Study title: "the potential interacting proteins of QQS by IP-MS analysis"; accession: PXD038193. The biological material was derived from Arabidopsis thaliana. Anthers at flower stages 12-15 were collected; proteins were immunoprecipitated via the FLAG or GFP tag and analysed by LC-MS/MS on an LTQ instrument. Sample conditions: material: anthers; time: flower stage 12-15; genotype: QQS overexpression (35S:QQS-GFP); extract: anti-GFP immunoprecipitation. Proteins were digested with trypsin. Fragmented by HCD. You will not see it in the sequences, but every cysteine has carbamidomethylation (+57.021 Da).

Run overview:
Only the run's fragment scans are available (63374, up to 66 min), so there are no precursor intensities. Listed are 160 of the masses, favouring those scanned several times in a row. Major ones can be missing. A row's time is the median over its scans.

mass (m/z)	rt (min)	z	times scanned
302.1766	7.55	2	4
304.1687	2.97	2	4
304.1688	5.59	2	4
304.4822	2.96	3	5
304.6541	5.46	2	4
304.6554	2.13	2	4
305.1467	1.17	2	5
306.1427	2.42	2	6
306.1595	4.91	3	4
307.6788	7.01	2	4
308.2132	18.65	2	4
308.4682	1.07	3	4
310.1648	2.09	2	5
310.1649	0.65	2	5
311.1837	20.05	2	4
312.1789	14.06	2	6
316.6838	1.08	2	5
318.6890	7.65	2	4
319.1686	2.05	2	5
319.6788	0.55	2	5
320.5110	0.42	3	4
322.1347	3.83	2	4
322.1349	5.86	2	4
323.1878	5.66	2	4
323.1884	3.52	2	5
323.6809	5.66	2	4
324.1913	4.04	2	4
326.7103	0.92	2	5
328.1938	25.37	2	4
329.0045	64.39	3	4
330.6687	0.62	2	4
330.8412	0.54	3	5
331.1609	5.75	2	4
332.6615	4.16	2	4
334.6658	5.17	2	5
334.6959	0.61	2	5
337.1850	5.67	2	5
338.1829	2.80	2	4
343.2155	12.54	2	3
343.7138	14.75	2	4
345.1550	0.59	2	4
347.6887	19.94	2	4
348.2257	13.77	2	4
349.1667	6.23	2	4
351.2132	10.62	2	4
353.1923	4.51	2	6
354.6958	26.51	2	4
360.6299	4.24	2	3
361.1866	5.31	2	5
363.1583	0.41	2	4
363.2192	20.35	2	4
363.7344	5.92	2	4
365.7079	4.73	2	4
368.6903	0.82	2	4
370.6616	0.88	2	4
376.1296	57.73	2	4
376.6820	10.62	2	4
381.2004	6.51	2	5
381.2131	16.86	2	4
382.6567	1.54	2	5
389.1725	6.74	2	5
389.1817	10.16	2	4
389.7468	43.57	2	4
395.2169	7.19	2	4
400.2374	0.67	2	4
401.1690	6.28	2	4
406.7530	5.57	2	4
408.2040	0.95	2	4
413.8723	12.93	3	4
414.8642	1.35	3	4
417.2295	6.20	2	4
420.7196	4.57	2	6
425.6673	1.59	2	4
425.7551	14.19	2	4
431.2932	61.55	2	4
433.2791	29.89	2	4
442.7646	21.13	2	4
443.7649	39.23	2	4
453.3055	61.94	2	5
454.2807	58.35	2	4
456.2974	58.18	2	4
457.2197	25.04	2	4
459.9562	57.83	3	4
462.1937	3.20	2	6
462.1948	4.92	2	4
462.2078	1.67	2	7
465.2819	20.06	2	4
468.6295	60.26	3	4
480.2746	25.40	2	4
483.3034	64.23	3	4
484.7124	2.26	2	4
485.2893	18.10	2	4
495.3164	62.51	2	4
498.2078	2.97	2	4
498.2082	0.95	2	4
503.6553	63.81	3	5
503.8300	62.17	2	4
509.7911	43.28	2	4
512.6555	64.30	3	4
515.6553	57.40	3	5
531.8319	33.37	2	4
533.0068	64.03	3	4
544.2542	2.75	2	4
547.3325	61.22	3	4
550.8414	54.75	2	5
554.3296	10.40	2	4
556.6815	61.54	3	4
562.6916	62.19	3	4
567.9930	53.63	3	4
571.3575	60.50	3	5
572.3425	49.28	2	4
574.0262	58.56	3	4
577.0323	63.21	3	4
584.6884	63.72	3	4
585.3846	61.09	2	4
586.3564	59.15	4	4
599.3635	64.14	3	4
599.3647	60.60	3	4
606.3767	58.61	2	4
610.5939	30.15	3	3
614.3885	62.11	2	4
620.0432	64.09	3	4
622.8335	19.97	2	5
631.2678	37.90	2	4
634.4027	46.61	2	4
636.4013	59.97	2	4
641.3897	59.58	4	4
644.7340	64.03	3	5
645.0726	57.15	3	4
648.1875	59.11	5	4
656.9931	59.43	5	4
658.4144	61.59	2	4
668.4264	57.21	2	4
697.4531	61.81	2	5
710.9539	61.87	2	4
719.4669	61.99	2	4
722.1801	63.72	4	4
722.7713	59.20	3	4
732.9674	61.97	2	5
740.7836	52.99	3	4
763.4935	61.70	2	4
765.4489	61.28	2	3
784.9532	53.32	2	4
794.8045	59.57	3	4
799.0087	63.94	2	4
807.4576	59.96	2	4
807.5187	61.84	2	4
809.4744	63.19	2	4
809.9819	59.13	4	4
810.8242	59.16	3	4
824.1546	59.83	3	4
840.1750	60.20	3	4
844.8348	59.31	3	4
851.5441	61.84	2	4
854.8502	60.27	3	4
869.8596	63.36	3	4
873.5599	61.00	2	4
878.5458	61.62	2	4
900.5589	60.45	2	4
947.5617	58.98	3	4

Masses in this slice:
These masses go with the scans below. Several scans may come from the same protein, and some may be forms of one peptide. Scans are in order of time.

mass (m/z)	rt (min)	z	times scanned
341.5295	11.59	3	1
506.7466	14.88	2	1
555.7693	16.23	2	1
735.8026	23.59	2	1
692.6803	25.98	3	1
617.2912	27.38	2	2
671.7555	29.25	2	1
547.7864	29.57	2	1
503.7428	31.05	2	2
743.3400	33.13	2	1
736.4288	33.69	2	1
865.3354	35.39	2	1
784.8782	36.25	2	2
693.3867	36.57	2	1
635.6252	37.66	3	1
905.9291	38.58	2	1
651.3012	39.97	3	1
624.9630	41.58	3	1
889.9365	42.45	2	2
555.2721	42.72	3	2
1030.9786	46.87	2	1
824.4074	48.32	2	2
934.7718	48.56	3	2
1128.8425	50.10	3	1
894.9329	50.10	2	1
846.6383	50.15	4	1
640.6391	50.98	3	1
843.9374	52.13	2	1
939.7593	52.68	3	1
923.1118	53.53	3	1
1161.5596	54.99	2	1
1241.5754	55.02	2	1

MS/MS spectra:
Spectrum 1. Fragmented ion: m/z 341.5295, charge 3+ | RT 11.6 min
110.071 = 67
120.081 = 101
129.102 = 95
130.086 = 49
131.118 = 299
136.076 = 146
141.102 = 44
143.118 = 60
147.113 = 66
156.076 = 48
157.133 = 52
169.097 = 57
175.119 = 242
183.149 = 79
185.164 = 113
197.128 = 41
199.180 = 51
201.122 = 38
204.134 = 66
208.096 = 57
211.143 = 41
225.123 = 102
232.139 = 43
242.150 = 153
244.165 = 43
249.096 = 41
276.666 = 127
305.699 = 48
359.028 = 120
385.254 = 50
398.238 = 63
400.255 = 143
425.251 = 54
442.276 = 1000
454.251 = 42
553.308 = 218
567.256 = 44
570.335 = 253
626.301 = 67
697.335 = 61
Matched peaks: 175.119 (y1 +R) | 454.251 (y4 +AAH) | 626.301 (y6 +GD) | 697.335 (y7 +A) | 185.164 (a2) | 110.071 (imm H)
Likeliest peptide: VILAGDAAHR (prob. 90%)
From: RING-type E3 ubiquitin transferase (AT9943_LOCUS2123, A0A7G2DYQ5)

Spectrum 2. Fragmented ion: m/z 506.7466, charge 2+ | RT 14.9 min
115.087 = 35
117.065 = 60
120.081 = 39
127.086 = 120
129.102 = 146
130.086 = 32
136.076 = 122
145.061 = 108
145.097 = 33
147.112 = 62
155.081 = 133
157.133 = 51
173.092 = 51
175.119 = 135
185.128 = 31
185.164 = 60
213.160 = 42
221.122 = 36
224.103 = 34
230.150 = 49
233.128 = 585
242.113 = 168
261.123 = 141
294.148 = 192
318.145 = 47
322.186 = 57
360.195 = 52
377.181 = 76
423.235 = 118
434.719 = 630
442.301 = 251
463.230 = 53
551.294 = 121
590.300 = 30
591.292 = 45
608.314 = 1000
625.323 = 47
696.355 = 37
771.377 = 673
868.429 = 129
Matched peaks: 175.119 (y1 +R) | 322.186 (y2 +F) | 423.235 (y3 +T) | 551.294 (y4 +Q) | 608.314 (y5 +G) | 771.377 (y6 +Y) | 868.429 (y7 +P) | 434.719 (y7^2+) | 463.230 (y8^2+ +G) | 145.061 (b2 +SG) | 242.113 (b3 +P) | 590.300 (y5-H2O) | 591.292 (y5-NH3) | 224.103 (b3-H2O) | 117.065 (a2) | 127.086 (int. GP-CO) | 155.081 (int. GP) | 233.128 (int. PY-CO) | 261.123 (int. PY) | 318.145 (int. GPY) | 377.181 (int. QTF) | 120.081 (imm F) | 136.076 (imm Y)
Likeliest peptide: SGPYGQTFR (prob. 99%)
From: Tubulin beta-3 chain (TUBB3, Q9ASR0)

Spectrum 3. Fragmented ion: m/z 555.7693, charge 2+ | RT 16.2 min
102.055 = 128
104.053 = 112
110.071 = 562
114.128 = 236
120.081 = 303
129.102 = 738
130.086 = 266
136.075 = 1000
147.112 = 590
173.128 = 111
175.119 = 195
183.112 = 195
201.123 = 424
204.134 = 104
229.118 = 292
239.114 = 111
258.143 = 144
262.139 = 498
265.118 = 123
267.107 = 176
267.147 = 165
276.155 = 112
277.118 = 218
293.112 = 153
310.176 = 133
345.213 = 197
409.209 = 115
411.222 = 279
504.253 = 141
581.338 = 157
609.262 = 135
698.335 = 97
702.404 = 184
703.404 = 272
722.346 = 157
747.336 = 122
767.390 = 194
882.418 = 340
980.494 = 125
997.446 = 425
Matched peaks: 147.112 (y1 +K) | 310.176 (y2 +Y) | 411.222 (y3 +T) | 767.390 (y7) | 882.418 (y8 +D) | 997.446 (y9 +D) | 229.118 (b2 +ID) | 129.102 (y1-H2O) | 130.086 (y1-NH3) | 201.123 (a2) | 265.118 (int. TY) | 102.055 (imm E) | 136.075 (imm Y)
Likeliest peptide: IDDGEGITYK (prob. 99%)
From: Amyrin synthase LUP2 (LUP2, Q8RWT0)

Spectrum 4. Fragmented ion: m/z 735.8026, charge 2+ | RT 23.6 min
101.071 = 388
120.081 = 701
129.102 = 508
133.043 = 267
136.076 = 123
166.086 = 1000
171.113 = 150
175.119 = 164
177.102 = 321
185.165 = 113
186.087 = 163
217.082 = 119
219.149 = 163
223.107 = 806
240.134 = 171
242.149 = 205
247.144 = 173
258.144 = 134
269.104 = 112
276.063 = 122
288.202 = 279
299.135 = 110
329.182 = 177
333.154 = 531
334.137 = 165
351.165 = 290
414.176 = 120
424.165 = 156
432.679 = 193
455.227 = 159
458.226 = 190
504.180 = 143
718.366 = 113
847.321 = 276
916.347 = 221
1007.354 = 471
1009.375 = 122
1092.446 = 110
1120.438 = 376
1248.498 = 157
Matched peaks: 166.086 (y1 +F) | 223.107 (y2 +G) | 351.165 (y3 +Q) | 258.144 (b2 +KE) | 329.182 (b3 +A) | 458.226 (b4 +E) | 847.321 (b7 +NCD) | 424.165 (b7^2+) | 1007.354 (b8 +C) | 504.180 (b8^2+) | 1120.438 (b9 +L) | 1248.498 (b10 +Q) | 333.154 (y3-H2O) | 334.137 (y3-NH3) | 240.134 (b2-H2O) | 1092.446 (a9) | 186.087 (int. QG) | 242.149 (int. LQ) | 276.063 (int. CD) | 101.071 (imm Q) | 120.081 (imm F) | 133.043 (imm C(cam))
Likeliest peptide: KEAENCDCLQGF (prob. 99%)
From: Tubulin beta-3 chain (TUBB3, Q9ASR0) (or a close relative)

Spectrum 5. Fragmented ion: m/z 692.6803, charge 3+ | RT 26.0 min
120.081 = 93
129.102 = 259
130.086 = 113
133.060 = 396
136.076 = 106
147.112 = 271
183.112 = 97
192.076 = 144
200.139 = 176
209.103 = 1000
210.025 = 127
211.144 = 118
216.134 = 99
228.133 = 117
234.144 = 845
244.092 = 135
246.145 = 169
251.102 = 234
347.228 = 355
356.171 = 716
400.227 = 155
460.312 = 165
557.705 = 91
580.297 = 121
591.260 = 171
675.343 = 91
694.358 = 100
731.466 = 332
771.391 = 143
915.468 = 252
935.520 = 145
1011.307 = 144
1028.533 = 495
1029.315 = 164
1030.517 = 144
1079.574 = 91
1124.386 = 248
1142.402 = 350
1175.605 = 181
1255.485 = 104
Matched peaks: 147.112 (y1 +K) | 234.144 (y2 +S) | 347.228 (y3 +I) | 460.312 (y4 +L) | 731.466 (y7 +GTL) | 935.520 (y9 +GM(+15.99)) | 1079.574 (y11 +GS) | 228.133 (b2 +QV) | 129.102 (y1-H2O) | 130.086 (y1-NH3) | 216.134 (y2-H2O) | 200.139 (a2)
Likeliest peptide: QVCHSLGGGTGSGM(+15.99)GTLLISK (prob. 90%)
From: Tubulin beta-3 chain (TUBB3, Q9ASR0) (or a close relative)

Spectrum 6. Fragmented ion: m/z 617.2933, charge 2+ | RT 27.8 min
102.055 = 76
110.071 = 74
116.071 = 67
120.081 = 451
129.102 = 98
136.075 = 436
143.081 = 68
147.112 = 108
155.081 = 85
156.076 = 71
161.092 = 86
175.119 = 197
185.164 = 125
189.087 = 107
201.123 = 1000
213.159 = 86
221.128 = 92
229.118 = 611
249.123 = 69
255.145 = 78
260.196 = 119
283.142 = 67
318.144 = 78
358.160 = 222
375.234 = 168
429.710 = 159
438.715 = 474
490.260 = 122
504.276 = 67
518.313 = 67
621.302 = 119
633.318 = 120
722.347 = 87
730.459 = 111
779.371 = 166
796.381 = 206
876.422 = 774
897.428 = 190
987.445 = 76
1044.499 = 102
Matched peaks: 175.119 (y1 +R) | 375.234 (y3 +SL) | 490.260 (y4 +D) | 621.302 (y5 +M) | 722.347 (y6 +T) | 779.371 (y7 +G) | 876.422 (y8 +P) | 438.715 (y8^2+) | 229.118 (b2 +DL) | 358.160 (b3 +E) | 429.710 (y8-H2O^2+) | 201.123 (a2) | 155.081 (int. PG) | 102.055 (imm E)
Likeliest peptide: DLEPGTMDSLR (prob. 50%) / DLEPGTMDSIR (prob. 50%)
Leucine and isoleucine cannot be told apart here.
From: Tubulin beta-3 chain (TUBB3, Q9ASR0) (or a close relative)

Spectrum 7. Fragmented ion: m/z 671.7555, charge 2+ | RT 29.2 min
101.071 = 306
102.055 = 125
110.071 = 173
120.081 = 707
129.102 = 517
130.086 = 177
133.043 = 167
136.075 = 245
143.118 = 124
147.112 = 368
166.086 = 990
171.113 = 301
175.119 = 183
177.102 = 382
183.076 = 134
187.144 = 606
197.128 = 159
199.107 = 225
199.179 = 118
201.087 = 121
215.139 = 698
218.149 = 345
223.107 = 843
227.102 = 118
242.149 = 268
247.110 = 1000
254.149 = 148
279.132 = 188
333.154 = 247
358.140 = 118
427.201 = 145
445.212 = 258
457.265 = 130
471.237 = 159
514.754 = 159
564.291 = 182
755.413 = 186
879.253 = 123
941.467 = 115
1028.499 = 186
Against scan 4, this peptide measures about 128.09 Da lighter. Recurring here: that scan's y1 and y2. Moved by the same mass: scan 4's b3 to 201.087 (b2 here), b8 to 879.253 (b7 here).
Matched peaks: 166.086 (y1 +F) | 223.107 (y2 +G) | 201.087 (b2 +EA) | 879.253 (b7) | 333.154 (y3-H2O) | 183.076 (b2-H2O) | 102.055 (a1) | 101.071 (imm Q) | 120.081 (imm F) | 133.043 (imm C(cam))
Likeliest peptide: EAENCDCLQGF (prob. 80%)
From: Tubulin beta-3 chain (TUBB3, Q9ASR0) (or a close relative), if the peptide is right

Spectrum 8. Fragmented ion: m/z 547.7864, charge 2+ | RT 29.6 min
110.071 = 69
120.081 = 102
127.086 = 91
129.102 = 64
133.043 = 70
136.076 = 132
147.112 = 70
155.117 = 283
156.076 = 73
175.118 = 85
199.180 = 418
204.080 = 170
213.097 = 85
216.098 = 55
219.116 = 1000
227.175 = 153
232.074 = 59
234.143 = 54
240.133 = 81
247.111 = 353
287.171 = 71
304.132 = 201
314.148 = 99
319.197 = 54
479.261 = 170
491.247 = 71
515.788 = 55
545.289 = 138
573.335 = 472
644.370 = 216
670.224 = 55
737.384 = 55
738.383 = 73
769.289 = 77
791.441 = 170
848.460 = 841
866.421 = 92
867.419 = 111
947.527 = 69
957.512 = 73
Matched peaks: 175.118 (y1 +R) | 573.335 (y5) | 287.171 (y5^2+) | 644.370 (y6 +A) | 791.441 (y7 +F) | 848.460 (y8 +G) | 947.527 (y9 +V) | 247.111 (b2 +M(+15.99)V) | 304.132 (b3 +G) | 240.133 (b3-CH4SO) | 219.116 (a2) | 515.788 (precursor-CH4SO^2+) | 120.081 (imm F)
Likeliest peptide: M(+15.99)VGFAPLTSR (prob. 99%)
From: Tubulin beta-3 chain (TUBB3, Q9ASR0) (or a close relative)

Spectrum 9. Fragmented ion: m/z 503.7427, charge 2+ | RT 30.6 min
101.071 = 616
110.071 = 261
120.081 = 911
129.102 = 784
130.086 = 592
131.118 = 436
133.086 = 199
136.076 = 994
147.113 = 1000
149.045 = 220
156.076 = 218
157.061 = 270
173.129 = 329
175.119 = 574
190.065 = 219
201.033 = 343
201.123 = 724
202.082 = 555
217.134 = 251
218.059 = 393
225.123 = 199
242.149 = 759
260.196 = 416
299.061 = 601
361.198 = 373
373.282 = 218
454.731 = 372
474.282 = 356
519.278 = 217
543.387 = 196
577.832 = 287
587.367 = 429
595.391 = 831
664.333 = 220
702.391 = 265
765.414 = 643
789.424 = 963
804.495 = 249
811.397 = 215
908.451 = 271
Matched peaks: 175.119 (y1 +R) | 361.198 (y2 +W) | 474.282 (y3 +L) | 587.367 (y4 +L) | 702.391 (y5 +D) | 789.424 (y6 +S) | 218.059 (b2 +GC) | 190.065 (a2)
Likeliest peptide: GCSDLLWR (prob. 95%)
From: Amyrin synthase LUP2 (LUP2, Q8RWT0) (or a close relative)

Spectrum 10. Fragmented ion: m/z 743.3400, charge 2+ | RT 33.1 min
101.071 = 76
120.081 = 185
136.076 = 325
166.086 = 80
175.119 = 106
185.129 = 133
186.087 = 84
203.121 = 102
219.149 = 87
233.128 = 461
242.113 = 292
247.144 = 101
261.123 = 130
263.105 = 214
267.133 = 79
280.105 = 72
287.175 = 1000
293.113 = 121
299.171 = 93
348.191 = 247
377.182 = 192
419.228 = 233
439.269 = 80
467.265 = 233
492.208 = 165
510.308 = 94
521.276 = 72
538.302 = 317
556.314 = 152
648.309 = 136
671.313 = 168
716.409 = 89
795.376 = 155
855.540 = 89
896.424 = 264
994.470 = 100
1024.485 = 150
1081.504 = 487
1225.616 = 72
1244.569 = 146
Against scan 2, this peptide measures about 473.19 Da heavier. Shared peaks include scan 2's b3. Moved by the same mass: that scan's y1 to 648.309 (y5 here), y2 to 795.376 (y6 here), y3 to 896.424 (y7 here), y4 to 1024.485 (y8 here), y5 to 1081.504 (y9 here).
Matched peaks: 166.086 (y1 +F) | 492.208 (y4 +PDN) | 648.309 (y5 +R) | 795.376 (y6 +F) | 896.424 (y7 +T) | 1024.485 (y8 +Q) | 1081.504 (y9 +G) | 1244.569 (y10 +Y) | 671.313 (y11^2+ +P) | 242.113 (b3 +SGP) | 994.470 (b9) | 263.105 (y2-NH3) | 377.182 (int. QTF) | 101.071 (imm Q) | 120.081 (imm F) | 136.076 (imm Y)
Likeliest peptide: SGPYGQTFRPDNF (prob. 99%)
From: Tubulin beta-3 chain (TUBB3, Q9ASR0)

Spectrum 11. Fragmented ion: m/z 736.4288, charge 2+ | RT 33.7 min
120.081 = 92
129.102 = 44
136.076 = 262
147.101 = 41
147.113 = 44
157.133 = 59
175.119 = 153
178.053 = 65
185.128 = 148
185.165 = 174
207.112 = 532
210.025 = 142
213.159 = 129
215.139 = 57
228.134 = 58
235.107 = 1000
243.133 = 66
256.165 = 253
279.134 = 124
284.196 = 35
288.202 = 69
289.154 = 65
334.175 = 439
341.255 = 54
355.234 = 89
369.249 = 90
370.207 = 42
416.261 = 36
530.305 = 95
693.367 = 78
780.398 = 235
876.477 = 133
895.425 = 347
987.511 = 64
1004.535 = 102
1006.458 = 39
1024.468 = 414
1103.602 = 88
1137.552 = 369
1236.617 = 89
Matched peaks: 147.113 (y1 +K) | 876.477 (y9) | 1004.535 (y10 +Q) | 1103.602 (y11 +V) | 185.128 (b2 +IA) | 256.165 (b3 +A) | 369.249 (b4 +L) | 129.102 (y1-H2O) | 987.511 (y10-NH3) | 157.133 (a2) | 341.255 (a4)
Likeliest peptide: IAALVQGSANSSILK (prob. 90%)
From: RING-type E3 ubiquitin transferase (AT9943_LOCUS2123, A0A7G2DYQ5)

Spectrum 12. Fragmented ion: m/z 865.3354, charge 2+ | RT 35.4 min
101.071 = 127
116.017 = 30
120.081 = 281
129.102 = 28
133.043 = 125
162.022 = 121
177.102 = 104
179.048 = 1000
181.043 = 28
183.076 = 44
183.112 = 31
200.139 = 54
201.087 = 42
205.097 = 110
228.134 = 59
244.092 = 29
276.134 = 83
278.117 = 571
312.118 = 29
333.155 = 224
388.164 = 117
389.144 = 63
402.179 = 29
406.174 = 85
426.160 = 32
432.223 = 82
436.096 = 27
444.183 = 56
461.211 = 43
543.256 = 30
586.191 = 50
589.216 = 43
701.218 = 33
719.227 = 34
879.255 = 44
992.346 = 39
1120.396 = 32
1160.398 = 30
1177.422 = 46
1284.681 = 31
Matched peaks: 179.048 (y1 +C) | 278.117 (y2 +V) | 406.174 (y3 +Q) | 201.087 (b2 +EA) | 719.227 (b6) | 879.255 (b7 +C) | 992.346 (b8 +L) | 1120.396 (b9 +Q) | 1177.422 (b10 +G) | 388.164 (y3-H2O) | 389.144 (y3-NH3) | 183.076 (b2-H2O) | 312.118 (b3-H2O) | 426.160 (b4-H2O) | 586.191 (b5-H2O) | 701.218 (b6-H2O) | 1160.398 (b10-NH3) | 177.102 (int. GF-CO) | 200.139 (int. QV-CO) | 205.097 (int. GF) | 228.134 (int. QV) | 244.092 (int. EN) | 276.134 (int. FQ) | 333.155 (int. QGF) | 402.179 (int. CLQ) | 432.223 (int. GFQV) | 436.096 (int. CDC) | 461.211 (int. QGFQ) | 101.071 (imm Q) | 120.081 (imm F) | 133.043 (imm C(cam))
Likeliest peptide: EAENCDCLQGFQVC (prob. 99%)
From: Tubulin beta-3 chain (TUBB3, Q9ASR0) (or a close relative)

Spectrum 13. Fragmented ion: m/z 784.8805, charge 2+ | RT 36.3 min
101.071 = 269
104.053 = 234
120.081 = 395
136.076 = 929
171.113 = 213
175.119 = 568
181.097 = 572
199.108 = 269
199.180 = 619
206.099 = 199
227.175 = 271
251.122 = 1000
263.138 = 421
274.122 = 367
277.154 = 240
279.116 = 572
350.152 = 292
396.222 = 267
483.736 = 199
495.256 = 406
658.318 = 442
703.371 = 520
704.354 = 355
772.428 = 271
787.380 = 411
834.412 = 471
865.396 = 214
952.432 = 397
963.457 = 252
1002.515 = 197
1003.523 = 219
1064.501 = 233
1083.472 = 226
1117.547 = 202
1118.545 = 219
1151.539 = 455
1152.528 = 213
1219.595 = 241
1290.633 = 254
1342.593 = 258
Matched peaks: 175.119 (y1 +R) | 865.396 (y7) | 952.432 (y8 +S) | 1083.472 (y9 +M) | 1342.593 (y12 +SAT) | 227.175 (b2 +LI) | 199.180 (a2) | 104.053 (imm M)
Likeliest peptide: LISATMSGVTCCLR (prob. 85%)
From: Tubulin beta-3 chain (TUBB3, Q9ASR0) (or a close relative)

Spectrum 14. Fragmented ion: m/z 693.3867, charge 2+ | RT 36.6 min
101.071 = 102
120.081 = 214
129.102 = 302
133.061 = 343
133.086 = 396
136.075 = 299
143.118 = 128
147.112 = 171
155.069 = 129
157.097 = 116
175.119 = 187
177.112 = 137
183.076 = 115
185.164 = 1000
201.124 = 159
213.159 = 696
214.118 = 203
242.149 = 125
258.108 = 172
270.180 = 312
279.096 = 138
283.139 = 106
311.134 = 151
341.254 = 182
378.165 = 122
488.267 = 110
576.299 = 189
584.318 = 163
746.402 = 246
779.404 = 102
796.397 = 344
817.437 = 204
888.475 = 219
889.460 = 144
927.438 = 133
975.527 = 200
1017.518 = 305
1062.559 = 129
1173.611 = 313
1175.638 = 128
Matched peaks: 147.112 (y1 +K) | 576.299 (y6) | 746.402 (y8 +GL) | 817.437 (y9 +A) | 888.475 (y10 +A) | 1017.518 (y11 +E) | 1173.611 (y13 +GV) | 213.159 (b2 +LV) | 270.180 (b3 +G) | 129.102 (y1-H2O) | 185.164 (a2) | 157.097 (int. VG) | 242.149 (int. AGL)
Likeliest peptide: LVGVEAAGLGLDSGK (prob. 99%)
From: Tryptophan synthase (At5g28237, A0A7G2FFL9)

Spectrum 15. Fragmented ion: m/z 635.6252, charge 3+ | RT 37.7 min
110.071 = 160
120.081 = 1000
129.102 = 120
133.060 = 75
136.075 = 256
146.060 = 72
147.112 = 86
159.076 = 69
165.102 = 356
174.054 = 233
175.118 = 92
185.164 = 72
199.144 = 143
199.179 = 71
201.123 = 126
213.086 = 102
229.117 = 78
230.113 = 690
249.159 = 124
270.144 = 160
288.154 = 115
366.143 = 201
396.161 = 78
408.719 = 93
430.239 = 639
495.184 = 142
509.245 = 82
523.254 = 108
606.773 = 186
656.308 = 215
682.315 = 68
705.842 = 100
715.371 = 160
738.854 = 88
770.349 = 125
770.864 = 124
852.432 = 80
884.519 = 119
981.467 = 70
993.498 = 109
Matched peaks: 175.118 (y1 +R) | 430.239 (y4 +PTG) | 715.371 (y7 +GID) | 852.432 (y8 +H) | 981.467 (y9 +E) | 606.773 (y11^2+ +CA) | 656.308 (y12^2+ +V) | 705.842 (y13^2+ +V) | 366.143 (b2 +FW(+31.99)) | 495.184 (b3 +E) | 159.076 (int. TG) | 199.144 (int. VV) | 201.123 (int. EV-CO) | 213.086 (int. DP) | 229.117 (int. EV) | 110.071 (imm H) | 120.081 (imm F)
Likeliest peptide: FW(+31.99)EVVCAEHGIDPTGR (prob. 90%)
From: Tubulin beta-3 chain (TUBB3, Q9ASR0)

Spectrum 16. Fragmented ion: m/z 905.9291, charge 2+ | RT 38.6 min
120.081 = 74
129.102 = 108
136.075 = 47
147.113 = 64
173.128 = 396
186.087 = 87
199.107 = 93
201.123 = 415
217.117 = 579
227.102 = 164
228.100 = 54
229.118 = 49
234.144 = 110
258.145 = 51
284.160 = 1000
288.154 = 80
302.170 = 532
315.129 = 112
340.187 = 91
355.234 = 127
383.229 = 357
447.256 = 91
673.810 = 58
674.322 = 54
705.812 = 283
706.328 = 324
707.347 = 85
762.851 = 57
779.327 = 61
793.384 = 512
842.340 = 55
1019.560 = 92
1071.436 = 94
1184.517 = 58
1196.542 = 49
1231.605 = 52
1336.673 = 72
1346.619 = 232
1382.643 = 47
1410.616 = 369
Matched peaks: 147.113 (y1 +K) | 234.144 (y2 +S) | 842.340 (y6) | 1071.436 (y8 +TQ) | 1184.517 (y9 +L) | 1410.616 (y11 +PE) | 705.812 (y11^2+) | 201.123 (b2 +SL) | 302.170 (b3 +T) | 129.102 (y1-H2O) | 217.117 (y2-NH3) | 1346.619 (y11-CH4SO) | 673.810 (y11-CH4SO^2+) | 284.160 (b3-H2O) | 383.229 (b4-H2O) | 173.128 (a2) | 199.107 (int. PE-CO) | 227.102 (int. PE) | 340.187 (int. PEL)
Likeliest peptide: SLTVPELTQQM(+15.99)W(+31.99)DSK (prob. 85%)
From: Tubulin beta-3 chain (TUBB3, Q9ASR0) (or a close relative)

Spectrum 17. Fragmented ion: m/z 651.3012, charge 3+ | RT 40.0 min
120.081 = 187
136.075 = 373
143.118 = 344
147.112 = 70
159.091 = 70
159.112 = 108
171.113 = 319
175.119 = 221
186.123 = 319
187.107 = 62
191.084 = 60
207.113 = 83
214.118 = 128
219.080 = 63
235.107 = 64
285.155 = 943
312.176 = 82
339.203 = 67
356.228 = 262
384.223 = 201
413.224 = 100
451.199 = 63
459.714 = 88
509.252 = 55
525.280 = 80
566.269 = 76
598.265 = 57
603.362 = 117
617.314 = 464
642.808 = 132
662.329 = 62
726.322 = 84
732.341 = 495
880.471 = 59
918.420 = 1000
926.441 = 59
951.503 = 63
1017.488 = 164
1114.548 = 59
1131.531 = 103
Matched peaks: 175.119 (y1 +R) | 598.265 (y4 +EM(+15.99)F) | 726.322 (y5 +Q) | 926.441 (y7 +SI) | 219.080 (b2 +M(+15.99)A) | 662.329 (y5-CH4SO) | 191.084 (a2) | 120.081 (imm F)
Likeliest peptide: M(+15.99)ASTFIGNSTSIQEM(+15.99)FR (prob. 90%)
From: Tubulin beta-3 chain (TUBB3, Q9ASR0) (or a close relative)
Probably mixed in: GLNVWDGFTHR (2+, m/z 651.32): 171.113 (b2) | 285.155 (b3) | 312.176 (y2) | 384.223 (b4) | 413.224 (y3) | 617.314 (y5) | 732.341 (y6) | 918.420 (y7) | 1017.488 (y8) | 1131.531 (y9)

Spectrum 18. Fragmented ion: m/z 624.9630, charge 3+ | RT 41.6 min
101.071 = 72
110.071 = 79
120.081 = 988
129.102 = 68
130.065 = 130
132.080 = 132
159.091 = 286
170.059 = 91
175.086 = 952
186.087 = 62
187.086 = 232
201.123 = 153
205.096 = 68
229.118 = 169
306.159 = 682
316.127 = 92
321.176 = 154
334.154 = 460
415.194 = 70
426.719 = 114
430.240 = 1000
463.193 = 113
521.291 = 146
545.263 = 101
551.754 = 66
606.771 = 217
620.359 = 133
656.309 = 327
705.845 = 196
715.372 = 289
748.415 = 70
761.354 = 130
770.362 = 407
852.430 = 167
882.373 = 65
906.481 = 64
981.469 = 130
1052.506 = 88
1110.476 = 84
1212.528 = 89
Against scan 15, the neutral mass is about 31.99 Da lighter. The peaks in common include that scan's y4, y7, y8, y9, y11^2+, y12^2+ and y13^2+. Moved by the same mass: scan 15's b2 to 334.154, b3 to 463.193.
Matched peaks: 430.240 (y4) | 545.263 (y5 +D) | 715.372 (y7 +GI) | 852.430 (y8 +H) | 426.719 (y8^2+) | 981.469 (y9 +E) | 1052.506 (y10 +A) | 1212.528 (y11 +C) | 606.771 (y11^2+) | 656.309 (y12^2+ +V) | 705.845 (y13^2+ +V) | 770.362 (y14^2+ +E) | 334.154 (b2 +FW) | 463.193 (b3 +E) | 761.354 (y14-H2O^2+) | 306.159 (a2) | 201.123 (int. EV-CO) | 229.118 (int. EV) | 316.127 (int. WE) | 415.194 (int. WEV) | 110.071 (imm H) | 120.081 (imm F) | 159.091 (imm W)
Likeliest peptide: FWEVVCAEHGIDPTGR (prob. 99%)
From: Tubulin beta-3 chain (TUBB3, Q9ASR0)

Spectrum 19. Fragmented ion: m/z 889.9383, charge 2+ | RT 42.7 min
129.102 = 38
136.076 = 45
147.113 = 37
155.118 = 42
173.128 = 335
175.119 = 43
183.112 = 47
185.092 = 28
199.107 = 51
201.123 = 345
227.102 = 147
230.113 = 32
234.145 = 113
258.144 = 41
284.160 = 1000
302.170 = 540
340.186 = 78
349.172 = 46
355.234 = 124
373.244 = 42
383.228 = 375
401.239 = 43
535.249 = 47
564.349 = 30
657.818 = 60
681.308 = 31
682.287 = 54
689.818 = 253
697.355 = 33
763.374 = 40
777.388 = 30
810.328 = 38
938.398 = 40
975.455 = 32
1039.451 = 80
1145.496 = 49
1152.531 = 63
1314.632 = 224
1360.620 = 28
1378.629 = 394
Against scan 16, this peptide measures about 31.98 Da lighter. Recurring here: scan 16's b2, b3, y1 and y2. Moved by the same mass, divided by the ion's charge: scan 16's y8 to 1039.451, y9 to 1152.531, y11 to 1378.629, y11^2+ to 689.818.
Matched peaks: 147.113 (y1 +K) | 234.145 (y2 +S) | 349.172 (y3 +D) | 535.249 (y4 +W) | 682.287 (y5 +M(+15.99)) | 938.398 (y7 +QQ) | 1039.451 (y8 +T) | 1152.531 (y9 +L) | 1378.629 (y11 +PE) | 689.818 (y11^2+) | 201.123 (b2 +SL) | 302.170 (b3 +T) | 401.239 (b4 +V) | 129.102 (y1-H2O) | 975.455 (y8-CH4SO) | 1314.632 (y11-CH4SO) | 1360.620 (y11-H2O) | 657.818 (y11-CH4SO^2+) | 681.308 (y11-NH3^2+) | 183.112 (b2-H2O) | 284.160 (b3-H2O) | 383.228 (b4-H2O) | 173.128 (a2) | 373.244 (a4) | 199.107 (int. PE-CO) | 227.102 (int. PE) | 230.113 (int. TQ) | 340.186 (int. PEL) | 697.355 (int. PELTQQ)
Likeliest peptide: SLTVPELTQQM(+15.99)WDSK (prob. 99%)
From: Tubulin beta-3 chain (TUBB3, Q9ASR0) (or a close relative)

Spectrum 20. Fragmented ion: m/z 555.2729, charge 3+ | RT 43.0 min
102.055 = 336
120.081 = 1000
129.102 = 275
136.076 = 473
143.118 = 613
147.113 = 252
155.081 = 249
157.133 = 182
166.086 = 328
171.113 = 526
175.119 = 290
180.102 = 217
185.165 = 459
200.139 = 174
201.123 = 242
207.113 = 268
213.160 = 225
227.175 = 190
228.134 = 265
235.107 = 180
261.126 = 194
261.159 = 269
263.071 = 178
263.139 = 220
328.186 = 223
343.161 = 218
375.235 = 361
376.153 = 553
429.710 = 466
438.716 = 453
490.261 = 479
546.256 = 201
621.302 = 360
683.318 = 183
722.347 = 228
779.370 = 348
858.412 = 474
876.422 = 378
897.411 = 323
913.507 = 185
Matched peaks: 175.119 (y1 +R) | 375.235 (y3 +SL) | 490.261 (y4 +D) | 621.302 (y5 +M) | 722.347 (y6 +T) | 779.370 (y7 +G) | 876.422 (y8 +P) | 438.716 (y8^2+) | 171.113 (b2 +AV) | 546.256 (b5 +LM(+15.99)D) | 858.412 (y8-H2O) | 429.710 (y8-H2O^2+) | 143.118 (a2) | 376.153 (int. LM(+15.99)D) | 102.055 (imm E)
Likeliest peptide: AVLM(+15.99)DLEPGTMDSLR (prob. 50%) / AVLM(+15.99)DLEPGTMDSIR (prob. 50%)
Leucine and isoleucine cannot be told apart here.
From: Tubulin beta-3 chain (TUBB3, Q9ASR0) (or a close relative)

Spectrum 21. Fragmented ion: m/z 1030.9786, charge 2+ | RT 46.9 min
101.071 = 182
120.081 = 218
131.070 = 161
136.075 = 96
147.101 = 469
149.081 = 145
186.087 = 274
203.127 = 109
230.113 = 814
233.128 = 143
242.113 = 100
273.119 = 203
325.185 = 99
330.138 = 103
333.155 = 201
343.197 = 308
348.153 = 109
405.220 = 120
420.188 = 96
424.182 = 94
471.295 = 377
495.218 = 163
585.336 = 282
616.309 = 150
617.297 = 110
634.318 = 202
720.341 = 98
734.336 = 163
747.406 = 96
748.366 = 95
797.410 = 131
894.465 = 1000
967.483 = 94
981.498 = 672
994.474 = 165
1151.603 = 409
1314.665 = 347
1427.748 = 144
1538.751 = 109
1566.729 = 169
Matched peaks: 348.153 (y4) | 495.218 (y5 +F) | 242.113 (b3 +SGP) | 994.474 (b9) | 734.336 (b13^2+) | 1566.729 (b14 +V) | 273.119 (y3-H2O) | 330.138 (y4-H2O) | 101.071 (imm Q) | 120.081 (imm F) | 136.075 (imm Y)
Likeliest peptide: SGPYGQTFRPDNFVFGQSG (prob. 90%)
From: Tubulin beta-3 chain (TUBB3, Q9ASR0)

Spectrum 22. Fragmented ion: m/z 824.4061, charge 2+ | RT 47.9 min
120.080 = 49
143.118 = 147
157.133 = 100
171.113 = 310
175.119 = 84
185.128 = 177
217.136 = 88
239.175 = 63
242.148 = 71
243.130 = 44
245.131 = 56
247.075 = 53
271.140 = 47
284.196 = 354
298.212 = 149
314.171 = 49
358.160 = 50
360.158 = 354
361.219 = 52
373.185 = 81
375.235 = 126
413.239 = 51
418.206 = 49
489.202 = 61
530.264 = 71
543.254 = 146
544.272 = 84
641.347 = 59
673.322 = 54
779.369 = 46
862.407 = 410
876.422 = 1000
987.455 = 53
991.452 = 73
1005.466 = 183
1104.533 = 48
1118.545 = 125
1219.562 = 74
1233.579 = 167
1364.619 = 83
Matched peaks: 175.119 (y1 +R) | 375.235 (y3 +SL) | 779.369 (y7) | 876.422 (y8 +P) | 1005.466 (y9 +E) | 1118.545 (y10 +L) | 1233.579 (y11 +D) | 1364.619 (y12 +M) | 171.113 (b2 +AV) | 284.196 (b3 +L) | 530.264 (b5 +MD) | 987.455 (y9-H2O) | 143.118 (a2) | 217.136 (int. LM-CO) | 245.131 (int. LM) | 247.075 (int. MD) | 358.160 (int. DLE) | 360.158 (int. LMD) | 489.202 (int. MDLE)
Likeliest peptide: AVLMDLEPGTMDSLR (prob. 50%) / AVLMDLEPGTMDSIR (prob. 50%)
Leucine and isoleucine cannot be told apart here.
From: Tubulin beta-3 chain (TUBB3, Q9ASR0) (or a close relative)

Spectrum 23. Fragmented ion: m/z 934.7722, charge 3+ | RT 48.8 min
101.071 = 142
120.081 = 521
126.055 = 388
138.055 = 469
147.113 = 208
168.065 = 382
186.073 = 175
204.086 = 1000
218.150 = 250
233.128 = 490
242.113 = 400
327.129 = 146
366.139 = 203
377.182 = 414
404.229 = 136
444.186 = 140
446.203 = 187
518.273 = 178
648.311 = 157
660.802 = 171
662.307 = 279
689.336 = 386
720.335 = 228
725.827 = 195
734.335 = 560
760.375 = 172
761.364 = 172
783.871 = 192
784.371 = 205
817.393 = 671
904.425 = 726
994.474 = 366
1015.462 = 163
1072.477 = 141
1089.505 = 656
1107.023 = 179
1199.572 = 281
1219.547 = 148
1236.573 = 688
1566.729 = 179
Relative to scan 21, this peptide measures about 741.35 Da heavier. The peaks in common include scan 21's b3, b9, b13^2+ and b14. Moved by the same mass: scan 21's y4 to 1089.505 (y11 here), y5 to 1236.573 (y12 here).
Matched peaks: 147.113 (y1 +K) | 218.150 (y2 +A) | 404.229 (y3 +W) | 518.273 (y4 +N) | 689.336 (y6 +GN) | 760.375 (y7 +A) | 817.393 (y8 +G) | 904.425 (y9 +S) | 1089.505 (y11 +GQ) | 1236.573 (y12 +F) | 1107.023 (y20^2+) | 1199.572 (y22^2+ +GQ) | 242.113 (b3 +SGP) | 994.474 (b9) | 660.802 (b12^2+ +PDN) | 734.335 (b13^2+ +F) | 1566.729 (b14 +V) | 783.871 (b14^2+) | 1015.462 (y10-NH3) | 1072.477 (y11-NH3) | 1219.547 (y12-NH3) | 444.186 (b5-H2O) | 725.827 (b13-NH3^2+) | 327.129 (int. PDN) | 377.182 (int. QTF) | 446.203 (int. PYGQ) | 720.335 (int. PDNFVF) | 101.071 (imm Q) | 120.081 (imm F) | 784.371 (b14^2+ iso1)
Likeliest peptide: SGPYGQTFRPDNFVFGQSGAGNNWAK (prob. 99%)
From: Tubulin beta-3 chain (TUBB3, Q9ASR0)

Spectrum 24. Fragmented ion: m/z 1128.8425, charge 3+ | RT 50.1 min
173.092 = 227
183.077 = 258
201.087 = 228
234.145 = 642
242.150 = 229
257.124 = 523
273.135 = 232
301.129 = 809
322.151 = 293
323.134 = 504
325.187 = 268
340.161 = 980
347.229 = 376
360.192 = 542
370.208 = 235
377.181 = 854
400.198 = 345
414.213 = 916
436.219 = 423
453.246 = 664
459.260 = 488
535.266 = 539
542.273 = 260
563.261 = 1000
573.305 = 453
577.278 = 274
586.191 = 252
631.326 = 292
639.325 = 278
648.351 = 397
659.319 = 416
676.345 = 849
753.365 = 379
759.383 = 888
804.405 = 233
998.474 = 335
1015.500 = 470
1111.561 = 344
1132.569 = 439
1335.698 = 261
Matched peaks: 234.145 (y2 +SK) | 347.229 (y3 +I) | 1335.698 (y15) | 1132.569 (y23^2+) | 201.087 (b2 +EA) | 631.326 (y14-NH3^2+) | 183.077 (b2-H2O) | 173.092 (a2)
Likeliest peptide: EAEDCDCLQGFQVCHSLGGGTGSGMGTLLISK (prob. 30%) / EAENCDCLQGFQVCHSLGGGTGSGMGTLLISK picked at isotope +1 (prob. 30%)
The fragments do not clearly separate these candidates.
From: Tubulin beta-3 chain (TUBB3, Q9ASR0) (or a close relative), if the peptide is right

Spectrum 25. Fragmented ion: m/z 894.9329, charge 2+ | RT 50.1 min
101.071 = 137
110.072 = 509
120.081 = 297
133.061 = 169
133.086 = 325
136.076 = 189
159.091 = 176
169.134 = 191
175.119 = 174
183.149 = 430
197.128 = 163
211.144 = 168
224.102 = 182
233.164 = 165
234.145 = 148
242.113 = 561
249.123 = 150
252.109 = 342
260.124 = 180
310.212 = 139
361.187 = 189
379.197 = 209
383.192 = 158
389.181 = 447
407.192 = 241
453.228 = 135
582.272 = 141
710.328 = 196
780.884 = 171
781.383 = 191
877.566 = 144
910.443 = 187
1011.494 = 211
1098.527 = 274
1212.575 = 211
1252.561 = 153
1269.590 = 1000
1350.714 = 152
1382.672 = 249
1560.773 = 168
Matched peaks: 175.119 (y1 +R) | 453.228 (y3 +MF) | 582.272 (y4 +E) | 710.328 (y5 +Q) | 910.443 (y7 +SI) | 1011.494 (y8 +T) | 1098.527 (y9 +S) | 1212.575 (y10 +N) | 1269.590 (y11 +G) | 1382.672 (y12 +I) | 260.124 (b3 +AST) | 407.192 (b4 +F) | 1252.561 (y11-NH3) | 242.113 (b3-H2O) | 389.181 (b4-H2O) | 379.197 (a4) | 249.123 (int. TF) | 101.071 (imm Q) | 120.081 (imm F)
Likeliest peptide: ASTFIGNSTSIQEMFR (prob. 99%)
From: Tubulin beta-3 chain (TUBB3, Q9ASR0) (or a close relative)

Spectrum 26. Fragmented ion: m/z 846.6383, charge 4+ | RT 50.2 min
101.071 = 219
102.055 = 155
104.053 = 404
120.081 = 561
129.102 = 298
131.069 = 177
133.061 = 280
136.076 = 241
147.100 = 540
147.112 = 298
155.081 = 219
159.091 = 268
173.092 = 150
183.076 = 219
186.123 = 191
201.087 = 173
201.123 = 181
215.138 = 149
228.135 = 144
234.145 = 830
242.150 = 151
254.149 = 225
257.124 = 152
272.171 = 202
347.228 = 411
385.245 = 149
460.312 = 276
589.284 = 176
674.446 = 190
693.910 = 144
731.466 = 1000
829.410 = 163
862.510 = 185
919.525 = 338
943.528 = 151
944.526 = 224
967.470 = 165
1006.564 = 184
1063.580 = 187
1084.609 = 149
Relative to scan 5, the neutral mass is about 1307.51 Da heavier. The peaks in common include that scan's y1, y2, y3, y4 and y7.
Matched peaks: 147.112 (y1 +K) | 234.145 (y2 +S) | 347.228 (y3 +I) | 460.312 (y4 +L) | 674.446 (y6 +TL) | 731.466 (y7 +G) | 862.510 (y8 +M) | 919.525 (y9 +G) | 1006.564 (y10 +S) | 1063.580 (y11 +G) | 201.087 (b2 +EA) | 129.102 (y1-H2O) | 183.076 (b2-H2O) | 102.055 (a1) | 173.092 (a2) | 201.123 (int. SL) | 215.138 (int. TL) | 228.135 (int. QV) | 242.150 (int. LQ) | 385.245 (int. GTLL) | 101.071 (imm Q) | 104.053 (imm M) | 120.081 (imm F)
Likeliest peptide: EAENCDCLQGFQVCHSLGGGTGSGMGTLLISK (prob. 90%)
From: Tubulin beta-3 chain (TUBB3, Q9ASR0) (or a close relative)

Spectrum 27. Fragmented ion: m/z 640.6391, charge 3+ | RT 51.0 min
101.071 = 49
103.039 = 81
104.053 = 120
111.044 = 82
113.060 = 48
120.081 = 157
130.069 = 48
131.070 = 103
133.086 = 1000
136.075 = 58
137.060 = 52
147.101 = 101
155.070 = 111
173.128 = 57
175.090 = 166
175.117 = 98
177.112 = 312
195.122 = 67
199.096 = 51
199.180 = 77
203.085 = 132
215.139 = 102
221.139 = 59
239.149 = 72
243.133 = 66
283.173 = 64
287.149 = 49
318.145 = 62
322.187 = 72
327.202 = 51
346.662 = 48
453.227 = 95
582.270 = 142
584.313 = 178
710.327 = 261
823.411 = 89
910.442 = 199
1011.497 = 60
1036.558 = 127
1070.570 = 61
Against scan 25, the neutral mass is about 131.04 Da heavier. Shared peaks include scan 25's y1, y3, y4, y5, y7 and y8.
Matched peaks: 175.117 (y1 +R) | 322.187 (y2 +F) | 453.227 (y3 +M) | 582.270 (y4 +E) | 710.327 (y5 +Q) | 823.411 (y6 +I) | 910.442 (y7 +S) | 1011.497 (y8 +T) | 203.085 (b2 +MA) | 346.662 (y5-H2O^2+) | 175.090 (a2) | 101.071 (imm Q) | 104.053 (imm M) | 120.081 (imm F)
Likeliest peptide: MASTFIGNSTSIQEMFR (prob. 99%)
From: Tubulin beta-3 chain (TUBB3, Q9ASR0) (or a close relative)

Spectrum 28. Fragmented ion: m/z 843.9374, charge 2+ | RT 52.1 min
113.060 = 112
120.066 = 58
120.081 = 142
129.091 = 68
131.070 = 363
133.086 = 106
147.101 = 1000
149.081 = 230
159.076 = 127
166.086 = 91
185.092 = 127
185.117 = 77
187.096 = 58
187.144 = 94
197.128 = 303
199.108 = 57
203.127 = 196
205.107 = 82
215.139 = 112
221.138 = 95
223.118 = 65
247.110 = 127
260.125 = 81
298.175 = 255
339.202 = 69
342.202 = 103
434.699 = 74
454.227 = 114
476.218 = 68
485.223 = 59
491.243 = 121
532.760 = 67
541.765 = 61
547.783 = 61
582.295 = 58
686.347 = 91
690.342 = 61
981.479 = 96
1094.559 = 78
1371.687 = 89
Matched peaks: 120.066 (y1 +T) | 1371.687 (y13) | 686.347 (y13^2+) | 215.139 (b2 +LT) | 260.125 (y3-H2O) | 197.128 (b2-H2O) | 298.175 (b3-H2O) | 187.144 (a2) | 120.081 (imm F)
Likeliest peptide: LTTPSFGDLNHLISAT (prob. 60%)
From: Tubulin beta-3 chain (TUBB3, Q9ASR0) (or a close relative), if the peptide is right

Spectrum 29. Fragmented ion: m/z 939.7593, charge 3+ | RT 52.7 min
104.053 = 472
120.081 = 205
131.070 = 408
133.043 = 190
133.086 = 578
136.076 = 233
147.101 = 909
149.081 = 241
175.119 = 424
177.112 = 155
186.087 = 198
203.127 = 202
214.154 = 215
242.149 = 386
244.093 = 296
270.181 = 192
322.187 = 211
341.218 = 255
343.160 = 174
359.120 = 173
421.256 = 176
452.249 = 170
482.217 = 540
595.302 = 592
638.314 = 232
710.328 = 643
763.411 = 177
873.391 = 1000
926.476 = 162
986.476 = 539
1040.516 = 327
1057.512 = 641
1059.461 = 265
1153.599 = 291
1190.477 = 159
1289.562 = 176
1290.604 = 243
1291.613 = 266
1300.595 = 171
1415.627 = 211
Matched peaks: 175.119 (y1 +R) | 322.187 (y2 +F) | 482.217 (y3 +C) | 595.302 (y4 +I) | 710.328 (y5 +D) | 873.391 (y6 +Y) | 986.476 (y7 +L) | 1057.512 (y8 +A) | 1300.595 (y10 +NE) | 1415.627 (y11 +D) | 242.149 (b2 +QL) | 341.218 (b3 +V) | 1190.477 (b10) | 452.249 (b4-H2O) | 638.314 (b6-NH3) | 214.154 (a2) | 186.087 (int. NA) | 244.093 (int. EN) | 343.160 (int. VEN) | 359.120 (int. DNE) | 104.053 (imm M) | 120.081 (imm F) | 133.043 (imm C(cam)) | 136.076 (imm Y)
Likeliest peptide: QLVENADECMVLDNEALYDICFR (prob. 99%)
From: Tubulin beta-3 chain (TUBB3, Q9ASR0) (or a close relative)

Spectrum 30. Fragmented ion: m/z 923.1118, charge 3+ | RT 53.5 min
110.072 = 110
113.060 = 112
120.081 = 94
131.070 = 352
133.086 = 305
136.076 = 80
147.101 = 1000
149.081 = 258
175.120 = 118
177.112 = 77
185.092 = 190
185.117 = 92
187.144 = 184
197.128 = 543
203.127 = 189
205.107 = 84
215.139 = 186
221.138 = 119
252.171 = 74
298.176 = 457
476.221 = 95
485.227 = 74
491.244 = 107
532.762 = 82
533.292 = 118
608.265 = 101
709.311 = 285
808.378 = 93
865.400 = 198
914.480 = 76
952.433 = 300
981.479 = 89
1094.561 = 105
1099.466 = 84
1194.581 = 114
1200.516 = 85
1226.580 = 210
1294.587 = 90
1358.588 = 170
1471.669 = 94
Against scan 13, this peptide measures about 1198.57 Da heavier. The peaks in common include that scan's y1, y7 and y8.
Matched peaks: 175.120 (y1 +R) | 608.265 (y4 +CCL) | 709.311 (y5 +T) | 808.378 (y6 +V) | 865.400 (y7 +G) | 952.433 (y8 +S) | 1099.466 (y9 +M(+15.99)) | 1200.516 (y10 +T) | 1358.588 (y12 +SA) | 1471.669 (y13 +I) | 1226.580 (y22^2+) | 215.139 (b2 +LT) | 1294.587 (y12-CH4SO) | 1194.581 (y22-CH4SO^2+) | 197.128 (b2-H2O) | 298.176 (b3-H2O) | 187.144 (a2) | 185.092 (int. PS) | 110.072 (imm H) | 120.081 (imm F)
Likeliest peptide: LTTPSFGDLNHLISATM(+15.99)SGVTCCLR (prob. 99%)
From: Tubulin beta-3 chain (TUBB3, Q9ASR0) (or a close relative)

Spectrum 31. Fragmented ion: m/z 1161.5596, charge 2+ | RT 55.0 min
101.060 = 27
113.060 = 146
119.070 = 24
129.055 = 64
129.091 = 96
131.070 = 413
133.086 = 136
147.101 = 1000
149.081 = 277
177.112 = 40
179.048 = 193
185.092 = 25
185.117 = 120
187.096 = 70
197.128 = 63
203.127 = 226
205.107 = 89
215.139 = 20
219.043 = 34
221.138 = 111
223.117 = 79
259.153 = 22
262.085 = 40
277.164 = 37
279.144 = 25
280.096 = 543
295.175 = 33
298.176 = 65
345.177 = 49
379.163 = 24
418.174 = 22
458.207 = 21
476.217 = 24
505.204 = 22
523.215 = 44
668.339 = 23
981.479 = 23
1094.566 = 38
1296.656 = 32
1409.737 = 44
Matched peaks: 179.048 (y1 +C) | 280.096 (y2 +T) | 379.163 (y3 +V) | 523.215 (y5 +SG) | 215.139 (b2 +LT) | 1296.656 (b12) | 1409.737 (b13 +I) | 262.085 (y2-H2O) | 418.174 (y4-H2O) | 505.204 (y5-H2O) | 197.128 (b2-H2O) | 298.176 (b3-H2O) | 345.177 (int. SGVT)
Likeliest peptide: LTTPSFGDLNHLISATMSGVTC (prob. 90%)
From: Tubulin beta-3 chain (TUBB3, Q9ASR0) (or a close relative)

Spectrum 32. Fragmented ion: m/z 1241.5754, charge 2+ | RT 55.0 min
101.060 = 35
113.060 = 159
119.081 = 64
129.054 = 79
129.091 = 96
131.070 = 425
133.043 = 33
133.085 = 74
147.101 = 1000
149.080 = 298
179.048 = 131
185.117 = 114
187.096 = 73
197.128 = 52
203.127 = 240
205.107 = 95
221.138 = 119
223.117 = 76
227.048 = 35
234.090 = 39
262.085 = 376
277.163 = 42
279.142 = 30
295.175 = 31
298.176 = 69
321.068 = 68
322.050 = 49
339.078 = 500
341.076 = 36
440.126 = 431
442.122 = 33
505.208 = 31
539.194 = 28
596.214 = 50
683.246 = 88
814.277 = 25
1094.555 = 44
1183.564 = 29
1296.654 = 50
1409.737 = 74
Relative to scan 31, this peptide measures about 160.03 Da heavier. Recurring here: that scan's b12, b13 and y1. Moved by the same mass: scan 31's y2 to 440.126 (y3 here), y3 to 539.194 (y4 here), y5 to 683.246 (y6 here).
Matched peaks: 179.048 (y1 +C) | 339.078 (y2 +C) | 440.126 (y3 +T) | 539.194 (y4 +V) | 596.214 (y5 +G) | 683.246 (y6 +S) | 1183.564 (b11) | 1296.654 (b12 +L) | 1409.737 (b13 +I) | 321.068 (y2-H2O) | 197.128 (b2-H2O) | 298.176 (b3-H2O) | 133.043 (imm C(cam))
Likeliest peptide: LTTPSFGDLNHLISATMSGVTCC (prob. 90%)
From: Tubulin beta-3 chain (TUBB3, Q9ASR0) (or a close relative)

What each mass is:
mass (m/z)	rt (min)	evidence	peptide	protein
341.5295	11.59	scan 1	VILAGDAAHR	RING-type E3 ubiquitin transferase (A0A7G2DYQ5)
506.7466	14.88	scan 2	SGPYGQTFR	TUBB3
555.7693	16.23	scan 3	IDDGEGITYK	LUP2
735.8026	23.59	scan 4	KEAENCDCLQGF	TUBB3 (or a close relative)
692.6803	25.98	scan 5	QVCHSLGGGTGSGM(+15.99)GTLLISK	TUBB3 (or a close relative)
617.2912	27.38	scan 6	DLEPGTMDSLR (I or L uncertain)	TUBB3 (or a close relative)
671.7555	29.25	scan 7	EAENCDCLQGF (uncertain)	TUBB3 (or a close relative), if the peptide is right
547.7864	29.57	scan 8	M(+15.99)VGFAPLTSR	TUBB3 (or a close relative)
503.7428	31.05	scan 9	GCSDLLWR	LUP2 (or a close relative)
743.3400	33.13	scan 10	SGPYGQTFRPDNF	TUBB3
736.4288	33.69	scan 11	IAALVQGSANSSILK	RING-type E3 ubiquitin transferase (A0A7G2DYQ5)
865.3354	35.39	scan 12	EAENCDCLQGFQVC	TUBB3 (or a close relative)
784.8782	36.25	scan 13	LISATMSGVTCCLR	TUBB3 (or a close relative)
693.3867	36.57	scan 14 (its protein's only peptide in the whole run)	LVGVEAAGLGLDSGK	Tryptophan synthase (A0A7G2FFL9) (rests on one peptide)
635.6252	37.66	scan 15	FW(+31.99)EVVCAEHGIDPTGR	TUBB3
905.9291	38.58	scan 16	SLTVPELTQQM(+15.99)W(+31.99)DSK	TUBB3 (or a close relative)
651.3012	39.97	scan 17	M(+15.99)ASTFIGNSTSIQEM(+15.99)FR	TUBB3 (or a close relative)
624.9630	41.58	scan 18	FWEVVCAEHGIDPTGR	TUBB3
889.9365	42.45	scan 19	SLTVPELTQQM(+15.99)WDSK	TUBB3 (or a close relative)
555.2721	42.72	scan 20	AVLM(+15.99)DLEPGTMDSLR (I or L uncertain)	TUBB3 (or a close relative)
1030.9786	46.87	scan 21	SGPYGQTFRPDNFVFGQSG	TUBB3
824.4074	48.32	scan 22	AVLMDLEPGTMDSLR (I or L uncertain)	TUBB3 (or a close relative)
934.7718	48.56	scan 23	SGPYGQTFRPDNFVFGQSGAGNNWAK	TUBB3
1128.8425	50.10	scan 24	EAEDCDCLQGFQVCHSLGGGTGSGMGTLLISK (only a guess)	TUBB3 (or a close relative), if the peptide is right
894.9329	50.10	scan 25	ASTFIGNSTSIQEMFR	TUBB3 (or a close relative)
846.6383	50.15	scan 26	EAENCDCLQGFQVCHSLGGGTGSGMGTLLISK	TUBB3 (or a close relative)
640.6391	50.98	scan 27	MASTFIGNSTSIQEMFR	TUBB3 (or a close relative)
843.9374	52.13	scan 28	LTTPSFGDLNHLISAT (uncertain)	TUBB3 (or a close relative), if the peptide is right
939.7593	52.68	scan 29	QLVENADECMVLDNEALYDICFR	TUBB3 (or a close relative)
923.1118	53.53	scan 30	LTTPSFGDLNHLISATM(+15.99)SGVTCCLR	TUBB3 (or a close relative)
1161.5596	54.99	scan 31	LTTPSFGDLNHLISATMSGVTC	TUBB3 (or a close relative)
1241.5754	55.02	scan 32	LTTPSFGDLNHLISATMSGVTCC	TUBB3 (or a close relative)

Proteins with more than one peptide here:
- Scans 1 and 11: 2 peptides of RING-type E3 ubiquitin transferase (AT9943_LOCUS2123, A0A7G2DYQ5). These scans cover residues 1130-1139 and 1162-1176 of its 1475 residues.
- Scans 2, 4, 5, 6, 8, 10, 12, 13, 15, 16, 17, 18, 19, 20, 21, 22, 23, 25, 26, 27, 29, 30, 31 and 32: 20 peptides of Tubulin beta-3 chain (TUBB3, Q9ASR0). These scans cover residues 20-35, 63-103, 122-154, 191-213, 217-241, 267-276, 283-297 and 363-379 of its 450 residues. 15 of the peptides could also come from a close relative. Scans 7, 24 and 28 may belong here too.
- Scans 3 and 9: 2 peptides of Amyrin synthase LUP2 (LUP2, Q8RWT0). These scans cover residues 59-66 and 84-93 of its 763 residues. 1 of the peptides could also come from a close relative.